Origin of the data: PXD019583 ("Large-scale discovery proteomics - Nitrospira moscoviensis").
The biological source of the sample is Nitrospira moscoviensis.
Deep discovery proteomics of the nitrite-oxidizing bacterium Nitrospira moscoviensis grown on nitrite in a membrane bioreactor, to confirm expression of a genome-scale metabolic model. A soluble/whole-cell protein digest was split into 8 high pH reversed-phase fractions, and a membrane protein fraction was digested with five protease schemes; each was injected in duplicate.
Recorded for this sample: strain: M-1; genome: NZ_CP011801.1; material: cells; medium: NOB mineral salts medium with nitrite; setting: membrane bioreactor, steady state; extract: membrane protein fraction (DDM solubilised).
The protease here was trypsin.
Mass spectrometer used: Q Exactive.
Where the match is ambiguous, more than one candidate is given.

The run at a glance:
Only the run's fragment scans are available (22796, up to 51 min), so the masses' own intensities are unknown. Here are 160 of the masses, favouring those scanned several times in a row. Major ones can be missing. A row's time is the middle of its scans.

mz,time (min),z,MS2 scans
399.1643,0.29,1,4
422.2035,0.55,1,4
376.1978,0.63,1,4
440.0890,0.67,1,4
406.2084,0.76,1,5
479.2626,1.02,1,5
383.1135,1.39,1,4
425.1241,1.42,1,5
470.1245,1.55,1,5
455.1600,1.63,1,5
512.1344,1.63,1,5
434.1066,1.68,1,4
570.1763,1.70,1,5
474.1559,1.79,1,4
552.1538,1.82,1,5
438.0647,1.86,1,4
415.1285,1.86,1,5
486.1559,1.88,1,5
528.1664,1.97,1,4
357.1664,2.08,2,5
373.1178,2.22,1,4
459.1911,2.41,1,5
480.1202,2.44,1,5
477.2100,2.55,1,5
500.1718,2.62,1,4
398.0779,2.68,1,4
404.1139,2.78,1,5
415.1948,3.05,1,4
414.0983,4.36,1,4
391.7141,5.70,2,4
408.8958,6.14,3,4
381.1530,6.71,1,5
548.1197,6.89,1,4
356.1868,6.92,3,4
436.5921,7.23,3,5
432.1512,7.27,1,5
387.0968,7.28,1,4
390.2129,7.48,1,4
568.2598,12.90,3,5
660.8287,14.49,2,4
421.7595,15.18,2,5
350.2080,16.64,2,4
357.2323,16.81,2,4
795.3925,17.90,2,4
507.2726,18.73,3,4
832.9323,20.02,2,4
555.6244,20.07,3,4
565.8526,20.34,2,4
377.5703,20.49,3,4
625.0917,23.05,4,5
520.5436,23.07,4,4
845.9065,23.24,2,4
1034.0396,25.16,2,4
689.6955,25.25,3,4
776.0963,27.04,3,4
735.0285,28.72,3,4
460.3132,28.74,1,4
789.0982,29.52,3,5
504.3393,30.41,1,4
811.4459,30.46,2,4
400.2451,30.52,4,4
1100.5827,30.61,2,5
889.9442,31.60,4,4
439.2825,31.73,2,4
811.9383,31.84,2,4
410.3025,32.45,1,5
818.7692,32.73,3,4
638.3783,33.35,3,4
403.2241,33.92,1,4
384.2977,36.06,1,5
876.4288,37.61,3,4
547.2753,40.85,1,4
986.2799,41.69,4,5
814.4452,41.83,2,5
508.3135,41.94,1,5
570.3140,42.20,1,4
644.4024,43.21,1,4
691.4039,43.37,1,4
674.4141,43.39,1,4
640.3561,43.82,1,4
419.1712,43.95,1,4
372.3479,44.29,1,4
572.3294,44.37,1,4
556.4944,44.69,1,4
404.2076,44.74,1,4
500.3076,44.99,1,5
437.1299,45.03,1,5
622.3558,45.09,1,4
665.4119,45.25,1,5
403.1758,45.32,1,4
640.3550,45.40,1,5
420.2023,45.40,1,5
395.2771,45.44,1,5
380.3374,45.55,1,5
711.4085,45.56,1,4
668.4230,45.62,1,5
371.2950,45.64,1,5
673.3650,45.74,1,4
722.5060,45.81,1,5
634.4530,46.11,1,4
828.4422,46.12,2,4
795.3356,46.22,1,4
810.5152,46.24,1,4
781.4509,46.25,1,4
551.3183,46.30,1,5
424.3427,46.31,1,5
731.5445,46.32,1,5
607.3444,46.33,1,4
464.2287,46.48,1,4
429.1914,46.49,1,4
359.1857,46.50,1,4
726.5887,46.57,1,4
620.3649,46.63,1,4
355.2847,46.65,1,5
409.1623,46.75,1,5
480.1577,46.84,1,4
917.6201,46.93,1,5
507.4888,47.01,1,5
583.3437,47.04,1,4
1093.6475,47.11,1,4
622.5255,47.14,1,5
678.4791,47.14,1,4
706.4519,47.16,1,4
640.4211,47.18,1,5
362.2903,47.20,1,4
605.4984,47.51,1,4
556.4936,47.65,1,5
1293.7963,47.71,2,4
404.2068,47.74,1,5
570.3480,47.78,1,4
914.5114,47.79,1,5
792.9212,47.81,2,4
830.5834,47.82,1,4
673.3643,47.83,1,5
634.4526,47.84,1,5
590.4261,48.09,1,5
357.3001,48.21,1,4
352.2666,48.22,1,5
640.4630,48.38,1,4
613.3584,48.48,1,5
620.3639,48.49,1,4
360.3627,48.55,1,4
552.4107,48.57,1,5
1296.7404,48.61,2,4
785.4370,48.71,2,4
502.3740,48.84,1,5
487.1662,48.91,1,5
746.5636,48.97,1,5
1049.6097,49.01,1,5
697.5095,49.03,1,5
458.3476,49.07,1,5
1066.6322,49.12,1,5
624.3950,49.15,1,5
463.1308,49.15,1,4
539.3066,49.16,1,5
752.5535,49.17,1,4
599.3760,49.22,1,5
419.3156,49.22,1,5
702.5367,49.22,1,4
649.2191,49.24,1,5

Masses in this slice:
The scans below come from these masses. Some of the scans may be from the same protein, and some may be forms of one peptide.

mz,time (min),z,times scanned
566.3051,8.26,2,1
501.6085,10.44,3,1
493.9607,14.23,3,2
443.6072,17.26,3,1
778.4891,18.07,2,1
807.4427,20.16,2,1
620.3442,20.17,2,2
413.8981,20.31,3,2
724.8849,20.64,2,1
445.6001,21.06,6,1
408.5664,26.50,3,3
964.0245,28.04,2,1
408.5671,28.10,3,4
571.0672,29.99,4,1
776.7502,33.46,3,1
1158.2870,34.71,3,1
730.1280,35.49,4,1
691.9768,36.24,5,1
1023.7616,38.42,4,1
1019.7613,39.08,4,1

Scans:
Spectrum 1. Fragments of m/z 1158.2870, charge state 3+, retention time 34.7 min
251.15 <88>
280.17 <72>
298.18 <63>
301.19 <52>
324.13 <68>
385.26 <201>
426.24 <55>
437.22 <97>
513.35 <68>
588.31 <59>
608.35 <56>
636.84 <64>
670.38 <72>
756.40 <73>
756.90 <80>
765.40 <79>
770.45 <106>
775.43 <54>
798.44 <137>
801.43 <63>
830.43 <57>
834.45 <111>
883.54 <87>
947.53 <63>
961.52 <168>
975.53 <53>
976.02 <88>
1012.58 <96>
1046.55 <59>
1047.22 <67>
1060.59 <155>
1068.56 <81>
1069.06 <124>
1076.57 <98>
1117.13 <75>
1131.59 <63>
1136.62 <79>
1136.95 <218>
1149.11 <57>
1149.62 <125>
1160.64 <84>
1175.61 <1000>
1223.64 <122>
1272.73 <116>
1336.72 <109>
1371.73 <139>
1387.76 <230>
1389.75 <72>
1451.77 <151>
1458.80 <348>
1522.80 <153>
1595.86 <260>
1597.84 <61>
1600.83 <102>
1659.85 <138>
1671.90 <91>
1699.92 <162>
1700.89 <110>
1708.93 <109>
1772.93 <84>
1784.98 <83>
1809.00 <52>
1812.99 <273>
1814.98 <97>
Fragment matches:
* 385.26 = y3 +PIR
* 513.35 = y4 +K
* 834.45 = y7 +SM[Oxidation]S
* 947.53 = y8 +I
* 1076.57 = y9 +E
* 1223.64 = y10 +F
* 1336.72 = y11 +L
* 1451.77 = y12 +D
* 1522.80 = y13 +A
* 1659.85 = y14 +H
* 830.43 = y14++
* 1772.93 = y15 +L
* 1149.11 = y21++
* 670.38 = b6
* 961.52 = b8 +YQ
* 1060.59 = b9 +V
* 1175.61 = b10 +D
* 588.31 = b10++
* 636.84 = b11++ +P
* 1371.73 = b12 +V
* 765.40 = b14++ +TG
* 1600.83 = b15 +A
* 1699.92 = b16 +V
* 1812.99 = b17 +L
* 975.53 = b18++ +H
* 1068.56 = b20++ +AD
* 770.45 = y7-CH4SO
* 883.54 = y8-CH4SO
* 1012.58 = y9-CH4SO
* 1272.73 = y11-CH4SO
* 1387.76 = y12-CH4SO
* 1458.80 = y13-CH4SO
* 1595.86 = y14-CH4SO
* 798.44 = y14-CH4SO++
* 1708.93 = y15-CH4SO
* 756.40 = b14-H2O++
* 1784.98 = a17
* 1136.62 = precursor-CH4SO+++
* 251.15 = int LH
* 280.17 = int PVT-H2O
* 298.18 = int PVT
* 324.13 = int HAD
* 426.24 = int PVTGA
* 437.22 = int LHAD
* 756.90 = b14-H2O++ isotope
* 1069.06 = b20++ isotope
* 1136.95 = precursor-CH4SO+++ isotope
* 1149.62 = y21++ isotope
Best hit: TALLRDYQVDPVTGAVLHADLFEISM[Oxidation]SKPIR isolated at M+1
Confidence in the match: confident, 99%

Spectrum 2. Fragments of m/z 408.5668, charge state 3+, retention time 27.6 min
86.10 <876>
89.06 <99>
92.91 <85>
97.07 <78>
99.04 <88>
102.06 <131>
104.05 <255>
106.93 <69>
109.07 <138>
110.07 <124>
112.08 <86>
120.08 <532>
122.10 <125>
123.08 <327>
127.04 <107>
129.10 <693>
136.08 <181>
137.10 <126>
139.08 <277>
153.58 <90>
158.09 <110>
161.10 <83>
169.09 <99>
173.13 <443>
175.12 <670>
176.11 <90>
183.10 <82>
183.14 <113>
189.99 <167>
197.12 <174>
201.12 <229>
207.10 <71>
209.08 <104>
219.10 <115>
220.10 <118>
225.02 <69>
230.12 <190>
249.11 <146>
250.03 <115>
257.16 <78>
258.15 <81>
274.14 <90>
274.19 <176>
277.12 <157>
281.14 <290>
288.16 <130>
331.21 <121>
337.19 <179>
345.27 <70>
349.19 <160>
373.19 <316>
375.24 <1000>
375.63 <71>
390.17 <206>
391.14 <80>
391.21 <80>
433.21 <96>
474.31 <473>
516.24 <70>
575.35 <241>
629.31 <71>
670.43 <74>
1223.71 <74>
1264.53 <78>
Fragment matches:
* 175.12 = y1 +R
* 274.19 = y2 +V
* 375.24 = y3 +T
* 474.31 = y4 +V
* 575.35 = y5 +T
* 158.09 = y1-NH3
* 257.16 = y2-NH3
* 670.43 = y6-H2O
* 86.10 = imm L/I
* 102.06 = imm E
* 104.05 = imm M
* 120.08 = imm F
Best hit: MKFELTVTVR
Confidence in the match: confident, 98%

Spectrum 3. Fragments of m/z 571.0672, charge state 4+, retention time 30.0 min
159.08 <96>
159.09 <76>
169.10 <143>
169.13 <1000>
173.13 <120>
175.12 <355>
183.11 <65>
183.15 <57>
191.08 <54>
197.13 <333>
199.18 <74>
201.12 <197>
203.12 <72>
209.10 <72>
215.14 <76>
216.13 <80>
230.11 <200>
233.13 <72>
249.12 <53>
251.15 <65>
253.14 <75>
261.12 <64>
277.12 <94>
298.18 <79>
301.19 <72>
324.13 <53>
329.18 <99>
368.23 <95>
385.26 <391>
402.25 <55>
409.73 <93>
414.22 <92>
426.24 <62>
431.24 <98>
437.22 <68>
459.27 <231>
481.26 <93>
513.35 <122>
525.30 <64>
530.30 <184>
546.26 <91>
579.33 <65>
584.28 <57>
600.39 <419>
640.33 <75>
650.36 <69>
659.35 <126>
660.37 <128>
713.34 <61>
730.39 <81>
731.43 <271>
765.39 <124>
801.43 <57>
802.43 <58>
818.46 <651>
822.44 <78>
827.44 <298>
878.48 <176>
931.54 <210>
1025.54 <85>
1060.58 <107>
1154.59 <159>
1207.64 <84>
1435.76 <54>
Fragment matches:
* 175.12 = y1 +R
* 385.26 = y3 +PI
* 513.35 = y4 +K
* 600.39 = y5 +S
* 731.43 = y6 +M
* 818.46 = y7 +S
* 409.73 = y7++
* 931.54 = y8 +I
* 1060.58 = y9 +E
* 1435.76 = y12 +DLF
* 822.44 = y14++ +HA
* 197.13 = b2 +PV
* 298.18 = b3 +T
* 426.24 = b5 +GA
* 525.30 = b6 +V
* 481.26 = b10++
* 368.23 = y3-NH3
* 801.43 = y7-NH3
* 169.13 = a2
* 159.08 = int TG
* 173.13 = int VT-CO
* 183.11 = int VT-H2O
* 201.12 = int VT
* 209.10 = int HA
* 216.13 = int SK
* 230.11 = int TGA
* 249.12 = int FE-CO
* 251.15 = int LH
* 277.12 = int FE
* 324.13 = int HAD
* 329.18 = int VTGA
* 437.22 = int LHAD
* 802.43 = y7-NH3 isotope
Best hit: PVTGAVLHADLFEISMSKPIR
Confidence in the match: confident, 99%

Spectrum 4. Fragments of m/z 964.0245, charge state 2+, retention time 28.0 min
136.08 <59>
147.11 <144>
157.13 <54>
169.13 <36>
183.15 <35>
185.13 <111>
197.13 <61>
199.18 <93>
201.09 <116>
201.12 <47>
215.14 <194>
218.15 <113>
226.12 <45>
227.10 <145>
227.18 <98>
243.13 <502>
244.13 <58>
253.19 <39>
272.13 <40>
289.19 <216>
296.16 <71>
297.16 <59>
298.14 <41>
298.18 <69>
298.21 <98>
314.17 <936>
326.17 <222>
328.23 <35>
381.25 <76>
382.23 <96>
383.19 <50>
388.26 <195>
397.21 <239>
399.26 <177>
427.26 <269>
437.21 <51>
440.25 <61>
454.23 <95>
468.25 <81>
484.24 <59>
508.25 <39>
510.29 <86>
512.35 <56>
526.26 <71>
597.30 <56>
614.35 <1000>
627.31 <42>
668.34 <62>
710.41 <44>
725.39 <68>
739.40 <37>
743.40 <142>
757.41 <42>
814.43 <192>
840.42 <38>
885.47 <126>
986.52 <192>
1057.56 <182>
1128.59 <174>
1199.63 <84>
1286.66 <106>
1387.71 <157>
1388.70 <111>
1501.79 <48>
Fragment matches:
* 147.11 = y1 +K
* 218.15 = y2 +A
* 289.19 = y3 +A
* 388.26 = y4 +V
* 614.35 = y6 +PE
* 743.40 = y7 +E
* 814.43 = y8 +A
* 885.47 = y9 +A
* 986.52 = y10 +T
* 1057.56 = y11 +A
* 1128.59 = y12 +A
* 1199.63 = y13 +A
* 1286.66 = y14 +S
* 1387.71 = y15 +T
* 243.13 = b2 +LE
* 314.17 = b3 +A
* 427.26 = b4 +L
* 201.12 = y2-NH3
* 725.39 = y7-H2O
* 296.16 = b3-H2O
* 710.41 = b7-H2O
* 215.14 = a2
* 399.26 = a4
* 157.13 = int AL-CO
* 185.13 = int AL
* 199.18 = int LL-CO
* 201.09 = int EA
* 227.10 = int EP
* 227.18 = int LL
* 272.13 = int AAE
* 298.14 = int AEP
* 298.21 = int ALL
* 326.17 = int PEV
* 328.23 = int LLT
* 397.21 = int PEVA
* 468.25 = int PEVAA
Best hit: LEALLTSAAATAAEPEVAAK
Confidence in the match: confident, 99%

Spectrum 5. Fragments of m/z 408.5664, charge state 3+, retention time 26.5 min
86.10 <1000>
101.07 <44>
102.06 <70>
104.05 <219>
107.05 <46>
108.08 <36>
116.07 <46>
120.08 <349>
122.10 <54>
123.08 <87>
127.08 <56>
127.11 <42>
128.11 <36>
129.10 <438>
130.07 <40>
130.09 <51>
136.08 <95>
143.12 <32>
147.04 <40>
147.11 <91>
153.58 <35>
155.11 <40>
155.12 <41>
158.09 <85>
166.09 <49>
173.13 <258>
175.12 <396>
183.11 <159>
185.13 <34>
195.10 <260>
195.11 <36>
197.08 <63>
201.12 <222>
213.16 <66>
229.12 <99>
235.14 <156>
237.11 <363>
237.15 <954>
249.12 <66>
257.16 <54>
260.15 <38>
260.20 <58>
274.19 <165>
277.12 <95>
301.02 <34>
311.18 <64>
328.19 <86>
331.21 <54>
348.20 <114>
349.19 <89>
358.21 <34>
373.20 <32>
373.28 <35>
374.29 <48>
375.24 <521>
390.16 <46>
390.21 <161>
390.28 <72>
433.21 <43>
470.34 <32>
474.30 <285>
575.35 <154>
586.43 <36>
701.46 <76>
The same precursor as scan 2. Recurring here: scan 2's y1, y2, y3, y4 and y5.
Fragment matches:
* 175.12 = y1 +R
* 274.19 = y2 +V
* 375.24 = y3 +T
* 474.30 = y4 +V
* 575.35 = y5 +T
* 260.15 = b2 +MK
* 158.09 = y1-NH3
* 257.16 = y2-NH3
* 358.21 = y3-NH3
* 86.10 = imm L/I
* 102.06 = imm E
* 104.05 = imm M
* 120.08 = imm F
Best hit: MKFELTVTVR
Confidence in the match: confident, 98%

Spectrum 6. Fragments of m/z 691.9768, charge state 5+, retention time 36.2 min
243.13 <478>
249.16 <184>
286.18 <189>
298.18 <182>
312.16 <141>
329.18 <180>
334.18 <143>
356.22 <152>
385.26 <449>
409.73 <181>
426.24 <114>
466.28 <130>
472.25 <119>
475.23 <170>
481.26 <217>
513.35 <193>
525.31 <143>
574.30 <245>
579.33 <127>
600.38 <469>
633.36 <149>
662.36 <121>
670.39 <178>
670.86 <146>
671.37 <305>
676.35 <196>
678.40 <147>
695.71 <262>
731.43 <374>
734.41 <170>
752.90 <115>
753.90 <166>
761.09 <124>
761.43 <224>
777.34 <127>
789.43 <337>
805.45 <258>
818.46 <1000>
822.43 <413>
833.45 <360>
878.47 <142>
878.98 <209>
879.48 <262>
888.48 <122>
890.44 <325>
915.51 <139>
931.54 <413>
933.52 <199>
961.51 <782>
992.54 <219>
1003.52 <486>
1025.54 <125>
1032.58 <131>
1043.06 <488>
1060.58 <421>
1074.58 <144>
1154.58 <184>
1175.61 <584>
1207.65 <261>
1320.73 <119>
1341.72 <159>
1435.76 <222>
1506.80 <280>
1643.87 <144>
Against scan 3, the neutral mass is about 1174.61 Da heavier. Shared peaks include scan 3's y4, y5, y6, y7, y7++, y8, y12 and y14++.
Fragment matches:
* 385.26 = y3 +PIR
* 513.35 = y4 +K
* 600.38 = y5 +S
* 731.43 = y6 +M
* 818.46 = y7 +S
* 409.73 = y7++
* 931.54 = y8 +I
* 466.28 = y8++
* 1207.65 = y10 +FE
* 1320.73 = y11 +L
* 1435.76 = y12 +D
* 1506.80 = y13 +A
* 753.90 = y13++
* 1643.87 = y14 +H
* 822.43 = y14++
* 878.98 = y15++ +L
* 992.54 = y18++ +GAV
* 1043.06 = y19++ +T
* 695.71 = y19+++
* 761.09 = y21+++ +PV
* 286.18 = b3 +TAL
* 670.39 = b6 +LRD
* 833.45 = b7 +Y
* 961.51 = b8 +Q
* 481.26 = b8++
* 1060.58 = b9 +V
* 1175.61 = b10 +D
* 472.25 = b8-H2O++
* 1032.58 = a9
* 243.13 = int EI
* 298.18 = int PVT
* 312.16 = int VDP
* 329.18 = int VTGA
* 426.24 = int PVTGA
* 525.31 = int PVTGAV
* 879.48 = y15++ isotope
Best hit: TALLRDYQVDPVTGAVLHADLFEISMSKPIR
Confidence in the match: confident, 99%

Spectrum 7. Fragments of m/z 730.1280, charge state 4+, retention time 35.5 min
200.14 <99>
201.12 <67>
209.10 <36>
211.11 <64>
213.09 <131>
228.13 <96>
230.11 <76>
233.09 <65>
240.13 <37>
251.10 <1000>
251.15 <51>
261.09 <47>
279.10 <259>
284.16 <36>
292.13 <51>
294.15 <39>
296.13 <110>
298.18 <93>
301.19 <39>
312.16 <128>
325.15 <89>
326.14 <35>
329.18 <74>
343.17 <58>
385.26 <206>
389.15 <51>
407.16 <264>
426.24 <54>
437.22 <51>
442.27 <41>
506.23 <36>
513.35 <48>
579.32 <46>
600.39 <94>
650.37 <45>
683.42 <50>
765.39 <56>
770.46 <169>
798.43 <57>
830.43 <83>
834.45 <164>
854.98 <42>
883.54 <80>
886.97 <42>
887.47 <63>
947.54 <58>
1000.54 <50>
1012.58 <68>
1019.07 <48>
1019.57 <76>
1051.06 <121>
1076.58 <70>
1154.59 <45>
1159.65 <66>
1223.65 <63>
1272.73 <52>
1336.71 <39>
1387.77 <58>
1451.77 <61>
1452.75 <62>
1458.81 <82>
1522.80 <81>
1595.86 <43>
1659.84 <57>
Relative to scan 6, this peptide measures about 538.36 Da lighter. The peaks in common include that scan's y3, y4 and y5.
Fragment matches:
* 385.26 = y3 +PIR
* 513.35 = y4 +K
* 600.39 = y5 +S
* 834.45 = y7 +SM[Oxidation]
* 947.54 = y8 +I
* 1076.58 = y9 +E
* 1223.65 = y10 +F
* 1451.77 = y12 +DL
* 1522.80 = y13 +A
* 1659.84 = y14 +H
* 830.43 = y14++
* 886.97 = y15++ +L
* 1000.54 = y18++ +GAV
* 1051.06 = y19++ +T
* 279.10 = b2 +DY
* 407.16 = b3 +Q
* 506.23 = b4 +V
* 683.42 = y6-CH4SO
* 770.46 = y7-CH4SO
* 883.54 = y8-CH4SO
* 1012.58 = y9-CH4SO
* 1159.65 = y10-CH4SO
* 1272.73 = y11-CH4SO
* 1387.77 = y12-CH4SO
* 1458.81 = y13-CH4SO
* 1595.86 = y14-CH4SO
* 798.43 = y14-CH4SO++
* 854.98 = y15-CH4SO++
* 1019.07 = y19-CH4SO++
* 261.09 = b2-H2O
* 389.15 = b3-H2O
* 251.10 = a2
* 200.14 = int QV-CO
* 201.12 = int VT
* 209.10 = int HA
* 213.09 = int DP
* 228.13 = int QV
* 230.11 = int TGA
* 251.15 = int LH
* 292.13 = int YQ
* 298.18 = int PVT
* 312.16 = int VDP
* 329.18 = int VTGA
* 426.24 = int PVTGA
* 437.22 = int LHAD
* 887.47 = y15++ isotope
* 1019.57 = y19-CH4SO++ isotope
Best hit: DYQVDPVTGAVLHADLFEISM[Oxidation]SKPIR
Confidence in the match: confident, 99%

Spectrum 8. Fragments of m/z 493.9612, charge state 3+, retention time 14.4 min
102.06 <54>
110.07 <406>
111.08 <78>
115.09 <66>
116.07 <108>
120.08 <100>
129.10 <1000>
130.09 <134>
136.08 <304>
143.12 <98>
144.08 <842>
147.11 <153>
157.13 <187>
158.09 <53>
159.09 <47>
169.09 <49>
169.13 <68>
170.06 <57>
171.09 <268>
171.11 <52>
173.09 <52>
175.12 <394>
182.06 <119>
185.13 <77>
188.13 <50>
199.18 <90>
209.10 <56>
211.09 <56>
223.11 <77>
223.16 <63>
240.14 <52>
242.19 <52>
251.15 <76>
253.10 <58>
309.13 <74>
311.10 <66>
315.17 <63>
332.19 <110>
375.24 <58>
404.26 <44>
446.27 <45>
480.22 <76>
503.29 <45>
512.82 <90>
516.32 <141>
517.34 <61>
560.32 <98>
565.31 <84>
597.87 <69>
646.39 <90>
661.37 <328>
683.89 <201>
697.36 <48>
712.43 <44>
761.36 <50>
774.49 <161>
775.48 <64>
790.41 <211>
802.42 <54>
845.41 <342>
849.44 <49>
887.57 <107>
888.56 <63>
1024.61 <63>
Fragment matches:
* 175.12 = y1 +R
* 404.26 = y3 +TK
* 517.34 = y4 +I
* 646.39 = y5 +E
* 774.49 = y6 +K
* 887.57 = y7 +L
* 1024.61 = y8 +H
* 512.82 = y8++
* 597.87 = y10++ +GI
* 683.89 = y12++ +GD
* 171.11 = b2 +IG
* 158.09 = y1-NH3
* 143.12 = a2
* 102.06 = imm E
* 110.07 = imm H
Best hit: IGDGIHLKEITKR
Confidence in the match: confident, 99%

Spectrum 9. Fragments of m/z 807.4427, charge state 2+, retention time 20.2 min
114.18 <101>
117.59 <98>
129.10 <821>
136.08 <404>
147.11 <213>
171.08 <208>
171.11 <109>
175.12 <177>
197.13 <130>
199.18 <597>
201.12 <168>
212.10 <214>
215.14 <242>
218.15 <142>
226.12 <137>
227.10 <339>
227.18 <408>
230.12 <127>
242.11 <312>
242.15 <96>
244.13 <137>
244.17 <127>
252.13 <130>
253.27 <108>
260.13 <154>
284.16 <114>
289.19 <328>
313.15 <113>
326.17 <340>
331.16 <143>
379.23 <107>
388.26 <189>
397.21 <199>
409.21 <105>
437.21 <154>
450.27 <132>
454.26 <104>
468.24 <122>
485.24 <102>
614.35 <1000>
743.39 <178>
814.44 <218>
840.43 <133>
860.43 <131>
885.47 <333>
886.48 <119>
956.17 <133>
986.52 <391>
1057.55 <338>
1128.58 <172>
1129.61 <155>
Relative to scan 4, this peptide measures about 313.16 Da lighter. The peaks in common include scan 4's y4, y6, y7, y8, y9, y10, y11 and y12.
Fragment matches:
* 147.11 = y1 +K
* 218.15 = y2 +A
* 289.19 = y3 +A
* 388.26 = y4 +V
* 614.35 = y6 +PE
* 743.39 = y7 +E
* 814.44 = y8 +A
* 885.47 = y9 +A
* 986.52 = y10 +T
* 1057.55 = y11 +A
* 1128.58 = y12 +A
* 227.18 = b2 +LL
* 129.10 = y1-H2O
* 201.12 = y2-NH3
* 199.18 = a2
* 171.11 = int VA
* 197.13 = int LT-H2O
* 212.10 = int SAA-H2O
* 215.14 = int LT
* 226.12 = int AAT-H2O
* 227.10 = int EP
* 230.12 = int SAA
* 242.11 = int TSA-H2O
* 242.15 = int VAA
* 244.13 = int AAT
* 260.13 = int TSA
* 326.17 = int PEV
* 331.16 = int TSAA
* 397.21 = int PEVA
Best hit: LLTSAAATAAEPEVAAK
Confidence in the match: confident, 99%

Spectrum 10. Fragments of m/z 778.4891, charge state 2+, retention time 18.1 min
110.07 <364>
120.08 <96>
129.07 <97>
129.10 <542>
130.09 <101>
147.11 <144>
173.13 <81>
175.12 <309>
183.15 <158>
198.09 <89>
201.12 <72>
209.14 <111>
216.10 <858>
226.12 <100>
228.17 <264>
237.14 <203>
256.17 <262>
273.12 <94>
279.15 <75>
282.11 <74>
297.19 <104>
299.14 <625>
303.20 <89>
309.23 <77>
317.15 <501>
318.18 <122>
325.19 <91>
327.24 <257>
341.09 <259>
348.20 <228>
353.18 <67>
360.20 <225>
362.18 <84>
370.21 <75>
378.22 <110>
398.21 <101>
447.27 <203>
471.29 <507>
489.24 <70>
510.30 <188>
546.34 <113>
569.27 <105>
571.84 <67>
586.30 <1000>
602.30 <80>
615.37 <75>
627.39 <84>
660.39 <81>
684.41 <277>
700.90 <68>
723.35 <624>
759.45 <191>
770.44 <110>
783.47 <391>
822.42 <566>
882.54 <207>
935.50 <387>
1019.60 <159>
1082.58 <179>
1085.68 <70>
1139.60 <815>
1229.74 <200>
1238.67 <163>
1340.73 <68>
Fragment matches:
* 147.11 = y1 +K
* 303.20 = y3 +GV
* 471.29 = y5 +PA
* 627.39 = y7 +GV
* 684.41 = y8 +G
* 783.47 = y9 +V
* 882.54 = y10 +V
* 1019.60 = y11 +H
* 510.30 = y11++
* 1229.74 = y13 +PI
* 615.37 = y13++
* 228.17 = b2 +VK
* 327.24 = b3 +V
* 1085.68 = b11
* 129.10 = y1-H2O
* 130.09 = y1-NH3
* 309.23 = b3-H2O
* 226.12 = int PAG
* 256.17 = int VVG
* 325.19 = int GVPA
* 348.20 = int PIH
* 447.27 = int VPIH
* 546.34 = int PIHVV
* 110.07 = imm H
Best hit: VKVPIHVVGGVPAGVK
Confidence in the match: confident, 99%
Probable second peptide in the scan: TNTVGFIVHPEANR [z=2] - y1 175.12, b2 216.10, b3 317.15, y3 360.20, y4 489.24, y5 586.30, y6 723.35, y7 822.42, y8 935.50, y9 1082.58, y10 1139.60, y11 1238.67

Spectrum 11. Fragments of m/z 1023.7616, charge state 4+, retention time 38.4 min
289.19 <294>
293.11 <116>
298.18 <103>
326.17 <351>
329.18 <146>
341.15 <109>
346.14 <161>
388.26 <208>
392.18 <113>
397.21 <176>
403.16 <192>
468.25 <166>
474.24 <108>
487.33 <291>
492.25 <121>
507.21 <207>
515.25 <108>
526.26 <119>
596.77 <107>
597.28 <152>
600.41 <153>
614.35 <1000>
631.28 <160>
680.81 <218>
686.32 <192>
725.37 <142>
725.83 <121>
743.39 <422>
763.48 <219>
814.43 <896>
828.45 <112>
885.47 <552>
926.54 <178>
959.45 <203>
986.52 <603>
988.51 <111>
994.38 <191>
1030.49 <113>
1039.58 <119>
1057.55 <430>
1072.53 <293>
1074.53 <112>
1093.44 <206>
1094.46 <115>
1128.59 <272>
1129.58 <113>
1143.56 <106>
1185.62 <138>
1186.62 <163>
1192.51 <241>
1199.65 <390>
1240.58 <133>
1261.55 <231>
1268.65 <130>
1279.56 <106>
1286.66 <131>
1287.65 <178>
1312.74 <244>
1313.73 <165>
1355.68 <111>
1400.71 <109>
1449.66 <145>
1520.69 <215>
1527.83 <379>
Compared with scan 4, the neutral mass is about 2164.98 Da heavier. Recurring here: scan 4's y6, y7, y8, y9, y10, y11, y12 and y14.
Fragment matches:
* 289.19 = y3 +AAK
* 388.26 = y4 +V
* 614.35 = y6 +PE
* 743.39 = y7 +E
* 814.43 = y8 +A
* 885.47 = y9 +A
* 986.52 = y10 +T
* 1057.55 = y11 +A
* 1128.59 = y12 +A
* 1286.66 = y14 +SA
* 392.18 = b3 +YLD
* 507.21 = b4 +D
* 994.38 = b8
* 1192.51 = b10 +VV
* 1279.56 = b11 +S
* 1449.66 = b13 +VA
* 1520.69 = b14 +A
* 1268.65 = y14-H2O
* 1261.55 = b11-H2O
* 326.17 = int PEV
* 329.18 = int SVAA
* 341.15 = int PDQ
* 397.21 = int PEVA
* 468.25 = int PEVAA
* 474.24 = int QM[Oxidation]VV
* 686.32 = int PDQM[Oxidation]VV
Best hit: YLDDPDQM[Oxidation]VVSVAAPM[Oxidation]SDAKLEALLTSAAATAAEPEVAAK
Confidence in the match: probable, 90%

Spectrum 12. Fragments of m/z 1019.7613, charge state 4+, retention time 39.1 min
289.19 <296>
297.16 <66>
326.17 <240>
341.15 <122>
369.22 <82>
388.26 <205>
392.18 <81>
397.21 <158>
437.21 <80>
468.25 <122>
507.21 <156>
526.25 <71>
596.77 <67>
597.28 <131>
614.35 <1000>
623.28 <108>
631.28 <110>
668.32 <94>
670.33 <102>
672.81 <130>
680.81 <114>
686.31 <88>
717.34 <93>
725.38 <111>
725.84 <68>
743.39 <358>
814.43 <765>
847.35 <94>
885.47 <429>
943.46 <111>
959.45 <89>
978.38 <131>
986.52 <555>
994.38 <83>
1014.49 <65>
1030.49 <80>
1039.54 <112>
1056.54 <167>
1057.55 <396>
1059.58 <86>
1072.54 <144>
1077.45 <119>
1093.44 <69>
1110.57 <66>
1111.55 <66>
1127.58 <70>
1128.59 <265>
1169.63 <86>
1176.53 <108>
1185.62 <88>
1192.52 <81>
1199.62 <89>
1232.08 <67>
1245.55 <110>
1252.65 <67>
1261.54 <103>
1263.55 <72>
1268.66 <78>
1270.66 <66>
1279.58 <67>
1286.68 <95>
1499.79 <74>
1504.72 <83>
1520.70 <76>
Relative to scan 11, this peptide measures about 16.00 Da lighter. The peaks in common include that scan's y6, y7, y8, y9, y10, y11, y12 and y14. Moved by the same mass: scan 11's b8 to 978.38, b10 to 1176.53, b11 to 1263.55, b14 to 1504.72.
Fragment matches:
* 289.19 = y3 +AAK
* 388.26 = y4 +V
* 614.35 = y6 +PE
* 743.39 = y7 +E
* 814.43 = y8 +A
* 885.47 = y9 +A
* 986.52 = y10 +T
* 1057.55 = y11 +A
* 1128.59 = y12 +A
* 1199.62 = y13 +A
* 1286.68 = y14 +S
* 392.18 = b3 +YLD
* 507.21 = b4 +D
* 847.35 = b7 +PDQ
* 978.38 = b8 +M
* 1077.45 = b9 +V
* 1176.53 = b10 +V
* 1263.55 = b11 +S
* 1504.72 = b14 +VAA
* 1232.08 = b23++
* 725.38 = y7-H2O
* 1039.54 = y11-H2O
* 1110.57 = y12-H2O
* 1111.55 = y12-NH3
* 1268.66 = y14-H2O
* 1245.55 = b11-H2O
* 326.17 = int PEV
* 341.15 = int PDQ
* 397.21 = int PEVA
* 468.25 = int PEVAA
* 670.33 = int PDQMVV
Best hit: YLDDPDQMVVSVAAPM[Oxidation]SDAKLEALLTSAAATAAEPEVAAK
Confidence in the match: likely, 70%
Not ruled out: YLDDPDQM[Oxidation]VVSVAAPMSDAKLEALLTSAAATAAEPEVAAK (unlikely, 25%)
The fragments leave the site open.

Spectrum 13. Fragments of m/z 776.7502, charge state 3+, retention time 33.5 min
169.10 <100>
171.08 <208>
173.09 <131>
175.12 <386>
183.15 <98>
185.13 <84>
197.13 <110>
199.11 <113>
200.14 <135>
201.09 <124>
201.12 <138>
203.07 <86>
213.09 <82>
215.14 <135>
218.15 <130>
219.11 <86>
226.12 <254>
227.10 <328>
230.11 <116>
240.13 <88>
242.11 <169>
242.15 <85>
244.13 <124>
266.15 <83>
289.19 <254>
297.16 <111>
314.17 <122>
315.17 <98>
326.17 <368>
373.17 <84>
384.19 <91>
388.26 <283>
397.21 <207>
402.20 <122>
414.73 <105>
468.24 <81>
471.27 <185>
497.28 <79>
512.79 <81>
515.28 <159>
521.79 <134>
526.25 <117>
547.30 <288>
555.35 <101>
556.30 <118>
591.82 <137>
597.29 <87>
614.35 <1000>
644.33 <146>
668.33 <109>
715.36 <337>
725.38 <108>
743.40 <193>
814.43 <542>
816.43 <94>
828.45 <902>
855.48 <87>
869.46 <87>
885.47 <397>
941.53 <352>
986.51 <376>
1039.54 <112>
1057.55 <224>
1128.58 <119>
Against scan 4, this peptide measures about 401.19 Da heavier. Recurring here: scan 4's y4, y6, y7, y8, y9, y10, y11 and y12. Moved by the same mass: that scan's b2 to 644.33 (b6 here), b3 to 715.36 (b7 here), b4 to 828.45 (b8 here).
Fragment matches:
* 218.15 = y2 +AK
* 289.19 = y3 +A
* 388.26 = y4 +V
* 614.35 = y6 +PE
* 743.40 = y7 +E
* 814.43 = y8 +A
* 885.47 = y9 +A
* 986.51 = y10 +T
* 1057.55 = y11 +A
* 1128.58 = y12 +A
* 203.07 = b2 +SD
* 402.20 = b4 +AK
* 515.28 = b5 +L
* 644.33 = b6 +E
* 715.36 = b7 +A
* 828.45 = b8 +L
* 414.73 = b8++
* 941.53 = b9 +L
* 471.27 = b9++
* 521.79 = b10++ +T
* 200.14 = y2-H2O
* 201.12 = y2-NH3
* 725.38 = y7-H2O
* 1039.54 = y11-H2O
* 384.19 = b4-H2O
* 497.28 = b5-H2O
* 512.79 = b10-H2O++
* 556.30 = b11-H2O++
* 591.82 = b12-H2O++
* 173.09 = int AT
* 185.13 = int AL
* 197.13 = int LT-H2O
* 199.11 = int EP-CO
* 201.09 = int EA
* 215.14 = int LT
* 226.12 = int AAT-H2O
* 227.10 = int EP
* 230.11 = int SAA
* 242.15 = int VAA
* 244.13 = int AAT
* 314.17 = int LEA
* 315.17 = int DAK
* 326.17 = int PEV
* 373.17 = int TAAE
* 397.21 = int PEVA
* 468.24 = int PEVAA
Best hit: SDAKLEALLTSAAATAAEPEVAAK
Confidence in the match: confident, 99%

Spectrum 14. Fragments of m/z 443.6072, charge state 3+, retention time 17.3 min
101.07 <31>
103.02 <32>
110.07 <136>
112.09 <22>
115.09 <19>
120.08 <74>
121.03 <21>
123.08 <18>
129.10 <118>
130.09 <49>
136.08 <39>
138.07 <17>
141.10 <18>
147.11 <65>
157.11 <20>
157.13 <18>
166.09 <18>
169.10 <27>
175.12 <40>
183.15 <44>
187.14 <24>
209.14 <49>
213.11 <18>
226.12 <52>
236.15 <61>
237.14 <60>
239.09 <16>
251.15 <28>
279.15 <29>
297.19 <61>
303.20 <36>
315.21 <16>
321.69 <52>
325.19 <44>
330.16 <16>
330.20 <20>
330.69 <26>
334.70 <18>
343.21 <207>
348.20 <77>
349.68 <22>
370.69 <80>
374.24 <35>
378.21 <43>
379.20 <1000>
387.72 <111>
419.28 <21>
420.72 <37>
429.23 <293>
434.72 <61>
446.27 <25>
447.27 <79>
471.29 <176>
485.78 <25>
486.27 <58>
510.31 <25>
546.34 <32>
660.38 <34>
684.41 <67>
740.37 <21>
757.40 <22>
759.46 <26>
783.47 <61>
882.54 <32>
Compared with scan 10, this peptide measures about 227.16 Da lighter. The peaks in common include scan 10's y1, y3, y5, y8, y9, y10 and y11++.
Fragment matches:
* 147.11 = y1 +K
* 303.20 = y3 +GV
* 374.24 = y4 +A
* 471.29 = y5 +P
* 236.15 = y5++
* 684.41 = y8 +GGV
* 783.47 = y9 +V
* 882.54 = y10 +V
* 510.31 = y11++ +H
* 447.27 = b4
* 546.34 = b5 +V
* 759.46 = b8 +VGG
* 129.10 = y1-H2O
* 130.09 = y1-NH3
* 419.28 = a4
* 226.12 = int PAG
* 325.19 = int GVPA
* 348.20 = int PIH
* 110.07 = imm H
Best hit: VPIHVVGGVPAGVK
Confidence in the match: confident, 99%

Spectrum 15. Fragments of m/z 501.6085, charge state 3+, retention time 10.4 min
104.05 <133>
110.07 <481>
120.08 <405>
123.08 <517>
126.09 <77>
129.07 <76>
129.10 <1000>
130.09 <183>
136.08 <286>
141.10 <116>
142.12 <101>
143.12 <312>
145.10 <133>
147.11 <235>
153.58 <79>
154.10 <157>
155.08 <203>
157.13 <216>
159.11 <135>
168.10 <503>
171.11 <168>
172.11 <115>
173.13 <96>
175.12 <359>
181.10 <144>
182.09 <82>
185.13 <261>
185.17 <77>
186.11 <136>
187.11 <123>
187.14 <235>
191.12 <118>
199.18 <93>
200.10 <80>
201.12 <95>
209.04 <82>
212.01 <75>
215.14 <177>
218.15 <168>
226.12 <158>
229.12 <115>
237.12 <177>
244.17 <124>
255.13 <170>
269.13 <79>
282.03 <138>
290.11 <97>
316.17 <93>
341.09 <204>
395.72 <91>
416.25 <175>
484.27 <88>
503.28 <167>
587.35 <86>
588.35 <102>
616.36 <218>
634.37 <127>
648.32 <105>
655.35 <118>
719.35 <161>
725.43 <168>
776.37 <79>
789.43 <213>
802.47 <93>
Fragment matches: no ion series assigned
Best hit: no peptide assigned

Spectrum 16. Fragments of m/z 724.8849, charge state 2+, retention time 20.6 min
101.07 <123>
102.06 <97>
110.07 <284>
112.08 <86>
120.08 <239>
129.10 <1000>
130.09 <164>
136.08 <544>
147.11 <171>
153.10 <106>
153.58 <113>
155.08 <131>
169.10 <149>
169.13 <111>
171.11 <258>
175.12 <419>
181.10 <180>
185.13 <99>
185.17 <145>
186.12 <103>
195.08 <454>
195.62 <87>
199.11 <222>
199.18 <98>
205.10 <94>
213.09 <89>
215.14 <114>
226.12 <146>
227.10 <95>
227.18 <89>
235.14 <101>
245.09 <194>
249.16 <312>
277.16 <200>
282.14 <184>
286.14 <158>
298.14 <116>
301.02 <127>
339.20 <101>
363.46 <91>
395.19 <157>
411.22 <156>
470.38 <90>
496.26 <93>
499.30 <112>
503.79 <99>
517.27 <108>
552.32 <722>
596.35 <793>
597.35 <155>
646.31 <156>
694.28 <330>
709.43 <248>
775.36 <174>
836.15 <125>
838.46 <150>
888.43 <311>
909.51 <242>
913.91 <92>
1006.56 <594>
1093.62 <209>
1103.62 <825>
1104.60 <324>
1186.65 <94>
Fragment matches:
* 175.12 = y1 +R
* 499.30 = y5
* 596.35 = y6 +P
* 709.43 = y7 +L
* 838.46 = y8 +E
* 909.51 = y9 +A
* 1006.56 = y10 +P
* 503.79 = y10++
* 1103.62 = y11 +P
* 552.32 = y11++
* 199.11 = b2 +TP
* 411.22 = y8-NH3++
* 181.10 = b2-H2O
* 282.14 = b3-CH4SO
* 171.11 = a2
* 298.14 = int PAE
* 395.19 = int PPAE
* 102.06 = imm E
Best hit: TPM[Oxidation]PPAELPPVAGR
Confidence in the match: confident, 99%

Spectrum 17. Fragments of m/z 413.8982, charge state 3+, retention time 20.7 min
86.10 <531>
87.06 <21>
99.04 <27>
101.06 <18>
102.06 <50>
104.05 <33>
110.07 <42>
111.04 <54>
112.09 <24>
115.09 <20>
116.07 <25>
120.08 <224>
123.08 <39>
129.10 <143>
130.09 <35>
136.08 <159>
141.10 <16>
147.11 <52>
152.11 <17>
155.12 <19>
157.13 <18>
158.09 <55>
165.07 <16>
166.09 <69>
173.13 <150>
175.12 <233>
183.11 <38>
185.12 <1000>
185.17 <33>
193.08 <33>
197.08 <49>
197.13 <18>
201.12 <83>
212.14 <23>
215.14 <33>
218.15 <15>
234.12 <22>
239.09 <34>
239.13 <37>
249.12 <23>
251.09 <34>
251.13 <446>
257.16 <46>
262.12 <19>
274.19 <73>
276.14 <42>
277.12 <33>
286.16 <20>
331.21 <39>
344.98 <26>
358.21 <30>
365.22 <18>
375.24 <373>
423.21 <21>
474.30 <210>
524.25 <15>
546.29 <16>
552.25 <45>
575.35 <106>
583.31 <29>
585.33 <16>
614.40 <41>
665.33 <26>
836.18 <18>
Compared with scan 2, this peptide measures about 15.99 Da heavier. The peaks in common include scan 2's y1, y2, y3, y4 and y5.
Fragment matches:
* 175.12 = y1 +R
* 274.19 = y2 +V
* 375.24 = y3 +T
* 474.30 = y4 +V
* 575.35 = y5 +T
* 276.14 = b2 +M[Oxidation]K
* 423.21 = b3 +F
* 552.25 = b4 +E
* 665.33 = b5 +L
* 158.09 = y1-NH3
* 257.16 = y2-NH3
* 358.21 = y3-NH3
* 212.14 = b2-CH4SO
* 524.25 = a4
* 86.10 = imm L/I
* 102.06 = imm E
* 104.05 = imm M
* 112.09 = imm R-NH3
* 120.08 = imm F
Best hit: M[Oxidation]KFELTVTVR
Confidence in the match: confident, 99%

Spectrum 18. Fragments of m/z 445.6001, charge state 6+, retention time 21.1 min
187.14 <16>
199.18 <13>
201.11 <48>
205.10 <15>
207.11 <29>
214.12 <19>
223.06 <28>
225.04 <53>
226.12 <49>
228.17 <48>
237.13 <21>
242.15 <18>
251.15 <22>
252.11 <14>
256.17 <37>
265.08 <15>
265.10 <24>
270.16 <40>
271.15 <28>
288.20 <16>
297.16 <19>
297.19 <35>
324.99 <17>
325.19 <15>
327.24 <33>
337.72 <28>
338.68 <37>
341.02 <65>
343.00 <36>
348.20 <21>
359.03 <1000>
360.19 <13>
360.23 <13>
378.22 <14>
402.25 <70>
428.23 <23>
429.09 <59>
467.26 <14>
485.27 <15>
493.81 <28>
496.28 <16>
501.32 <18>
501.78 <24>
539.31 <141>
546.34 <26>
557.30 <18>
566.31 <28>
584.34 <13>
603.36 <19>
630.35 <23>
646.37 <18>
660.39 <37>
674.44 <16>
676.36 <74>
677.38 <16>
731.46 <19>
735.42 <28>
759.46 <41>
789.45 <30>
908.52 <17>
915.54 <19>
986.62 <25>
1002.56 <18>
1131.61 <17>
Fragment matches:
* 288.20 = y2 +LR
* 402.25 = y3 +N
* 539.31 = y4 +H
* 270.16 = y4++
* 676.36 = y5 +H
* 338.68 = y5++
* 789.45 = y6 +L
* 1002.56 = y9 +GGV
* 501.78 = y9++
* 1131.61 = y10 +E
* 566.31 = y10++
* 630.35 = y11++ +K
* 496.28 = y14+++ +AGV
* 429.09 = y25^6
* 228.17 = b2 +VK
* 327.24 = b3 +V
* 674.44 = b6 +PIH
* 337.72 = b6++
* 986.62 = b10
* 493.81 = b10++
* 557.30 = y10-H2O++
* 214.12 = int VGG
* 226.12 = int PAG
* 256.17 = int VVG
* 325.19 = int GVPA
* 348.20 = int PIH
* 546.34 = int PIHVV
* 603.36 = int PIHVVG
Best hit: VKVPIHVVGGVPAGVKEGGVLHHNLR
Confidence in the match: confident, 99%

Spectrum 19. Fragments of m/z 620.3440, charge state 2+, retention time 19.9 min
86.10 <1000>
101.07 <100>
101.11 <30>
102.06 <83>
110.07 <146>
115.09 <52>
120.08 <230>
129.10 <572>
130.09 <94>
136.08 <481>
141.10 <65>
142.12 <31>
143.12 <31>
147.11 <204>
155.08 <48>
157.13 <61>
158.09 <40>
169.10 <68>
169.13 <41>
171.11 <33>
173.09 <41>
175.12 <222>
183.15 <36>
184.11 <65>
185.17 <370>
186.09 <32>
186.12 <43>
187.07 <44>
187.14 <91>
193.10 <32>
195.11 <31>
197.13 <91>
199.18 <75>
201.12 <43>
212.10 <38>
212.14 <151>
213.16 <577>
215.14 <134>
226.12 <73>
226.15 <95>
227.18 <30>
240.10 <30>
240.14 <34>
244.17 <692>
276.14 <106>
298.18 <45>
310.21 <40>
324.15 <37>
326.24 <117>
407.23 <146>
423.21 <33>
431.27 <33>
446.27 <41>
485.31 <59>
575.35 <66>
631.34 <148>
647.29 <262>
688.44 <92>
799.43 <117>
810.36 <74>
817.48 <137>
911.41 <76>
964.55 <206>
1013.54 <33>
The same neutral mass as scan 17, at another charge. Recurring here: that scan's b2, b3, y1 and y5.
Fragment matches:
* 175.12 = y1 +R
* 575.35 = y5
* 688.44 = y6 +L
* 817.48 = y7 +E
* 964.55 = y8 +F
* 276.14 = b2 +M[Oxidation]K
* 423.21 = b3 +F
* 158.09 = y1-NH3
* 212.14 = b2-CH4SO
* 86.10 = imm L/I
* 101.11 = imm K
* 102.06 = imm E
* 120.08 = imm F
Best hit: M[Oxidation]KFELTVTVR
Confidence in the match: confident, 99%

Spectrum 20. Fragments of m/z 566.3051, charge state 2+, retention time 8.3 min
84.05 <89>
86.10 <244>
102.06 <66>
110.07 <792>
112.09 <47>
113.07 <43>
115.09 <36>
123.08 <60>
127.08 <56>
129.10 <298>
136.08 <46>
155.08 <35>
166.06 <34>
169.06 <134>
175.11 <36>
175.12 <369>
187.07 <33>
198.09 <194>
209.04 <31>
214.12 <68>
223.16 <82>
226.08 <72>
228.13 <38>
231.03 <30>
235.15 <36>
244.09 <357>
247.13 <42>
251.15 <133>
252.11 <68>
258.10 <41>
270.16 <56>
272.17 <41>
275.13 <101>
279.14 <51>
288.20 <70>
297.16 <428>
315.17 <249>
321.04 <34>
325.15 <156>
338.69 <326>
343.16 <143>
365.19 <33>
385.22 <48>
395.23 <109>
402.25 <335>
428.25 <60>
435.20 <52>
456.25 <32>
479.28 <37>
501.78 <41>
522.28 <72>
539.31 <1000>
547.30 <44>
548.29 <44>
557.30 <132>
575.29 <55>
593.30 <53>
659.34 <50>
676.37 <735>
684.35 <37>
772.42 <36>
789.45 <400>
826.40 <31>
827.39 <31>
Against scan 18, this peptide measures about 1536.96 Da lighter. Shared peaks include that scan's y2, y3, y4, y5, y5++, y6 and y9++.
Fragment matches:
* 175.12 = y1 +R
* 288.20 = y2 +L
* 402.25 = y3 +N
* 539.31 = y4 +H
* 676.37 = y5 +H
* 338.69 = y5++
* 789.45 = y6 +L
* 395.23 = y6++
* 501.78 = y9++ +GGV
* 187.07 = b2 +EG
* 244.09 = b3 +G
* 343.16 = b4 +V
* 456.25 = b5 +L
* 593.30 = b6 +H
* 297.16 = b6++
* 385.22 = y3-NH3
* 522.28 = y4-NH3
* 659.34 = y5-NH3
* 772.42 = y6-NH3
* 169.06 = b2-H2O
* 226.08 = b3-H2O
* 325.15 = b4-H2O
* 575.29 = b6-H2O
* 826.40 = b8-H2O
* 827.39 = b8-NH3
* 102.06 = a1
* 315.17 = a4
* 428.25 = a5
* 557.30 = precursor-H2O++
* 214.12 = int GGV
* 223.16 = int LH-CO
* 228.13 = int NL
* 247.13 = int HH-CO
* 251.15 = int LH
* 252.11 = int HN
* 275.13 = int HH
* 365.19 = int HNL
* 84.05 = imm E-H2O
* 86.10 = imm L/I
* 110.07 = imm H
* 112.09 = imm R-NH3
Best hit: EGGVLHHNLR
Confidence in the match: confident, 99%

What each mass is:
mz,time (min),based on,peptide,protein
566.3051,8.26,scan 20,EGGVLHHNLR,rplY
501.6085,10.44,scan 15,unknown,-
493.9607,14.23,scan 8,IGDGIHLKEITKR,rplY
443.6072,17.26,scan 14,VPIHVVGGVPAGVK,rplY
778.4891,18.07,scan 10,VKVPIHVVGGVPAGVK,rplY
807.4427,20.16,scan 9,LLTSAAATAAEPEVAAK,rplY
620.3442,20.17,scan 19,M[Oxidation]KFELTVTVR,rplY
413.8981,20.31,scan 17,M[Oxidation]KFELTVTVR,rplY
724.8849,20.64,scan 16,TPM[Oxidation]PPAELPPVAGR,"Putative Peptidase M48, Ste24p (A0A0K2G8I6)"
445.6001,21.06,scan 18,VKVPIHVVGGVPAGVKEGGVLHHNLR,rplY
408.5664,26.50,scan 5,MKFELTVTVR,rplY
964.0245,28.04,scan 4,LEALLTSAAATAAEPEVAAK,rplY
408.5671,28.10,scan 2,MKFELTVTVR,rplY
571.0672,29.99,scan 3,PVTGAVLHADLFEISMSKPIR,rplY
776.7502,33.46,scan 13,SDAKLEALLTSAAATAAEPEVAAK,rplY
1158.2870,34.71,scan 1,TALLRDYQVDPVTGAVLHADLFEISM[Oxidation]SKPIR isolated at M+1,rplY
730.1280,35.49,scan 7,DYQVDPVTGAVLHADLFEISM[Oxidation]SKPIR,rplY
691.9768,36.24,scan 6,TALLRDYQVDPVTGAVLHADLFEISMSKPIR,rplY
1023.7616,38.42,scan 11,YLDDPDQM[Oxidation]VVSVAAPM[Oxidation]SDAKLEALLTSAAATAAEPEVAAK,rplY
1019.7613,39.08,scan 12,YLDDPDQMVVSVAAPM[Oxidation]SDAKLEALLTSAAATAAEPEVAAK (site uncertain),rplY

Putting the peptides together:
- Scans 1, 2, 3, 4, 5, 6, 7, 8, 9, 10, 11, 12, 13, 14, 17, 18, 19 and 20: 13 peptides of Large ribosomal subunit protein bL25 (rplY, A0A0K2G7Z5). These scans cover residues 1-10, 75-131, 155-167 and 172-211 of its 260 residues.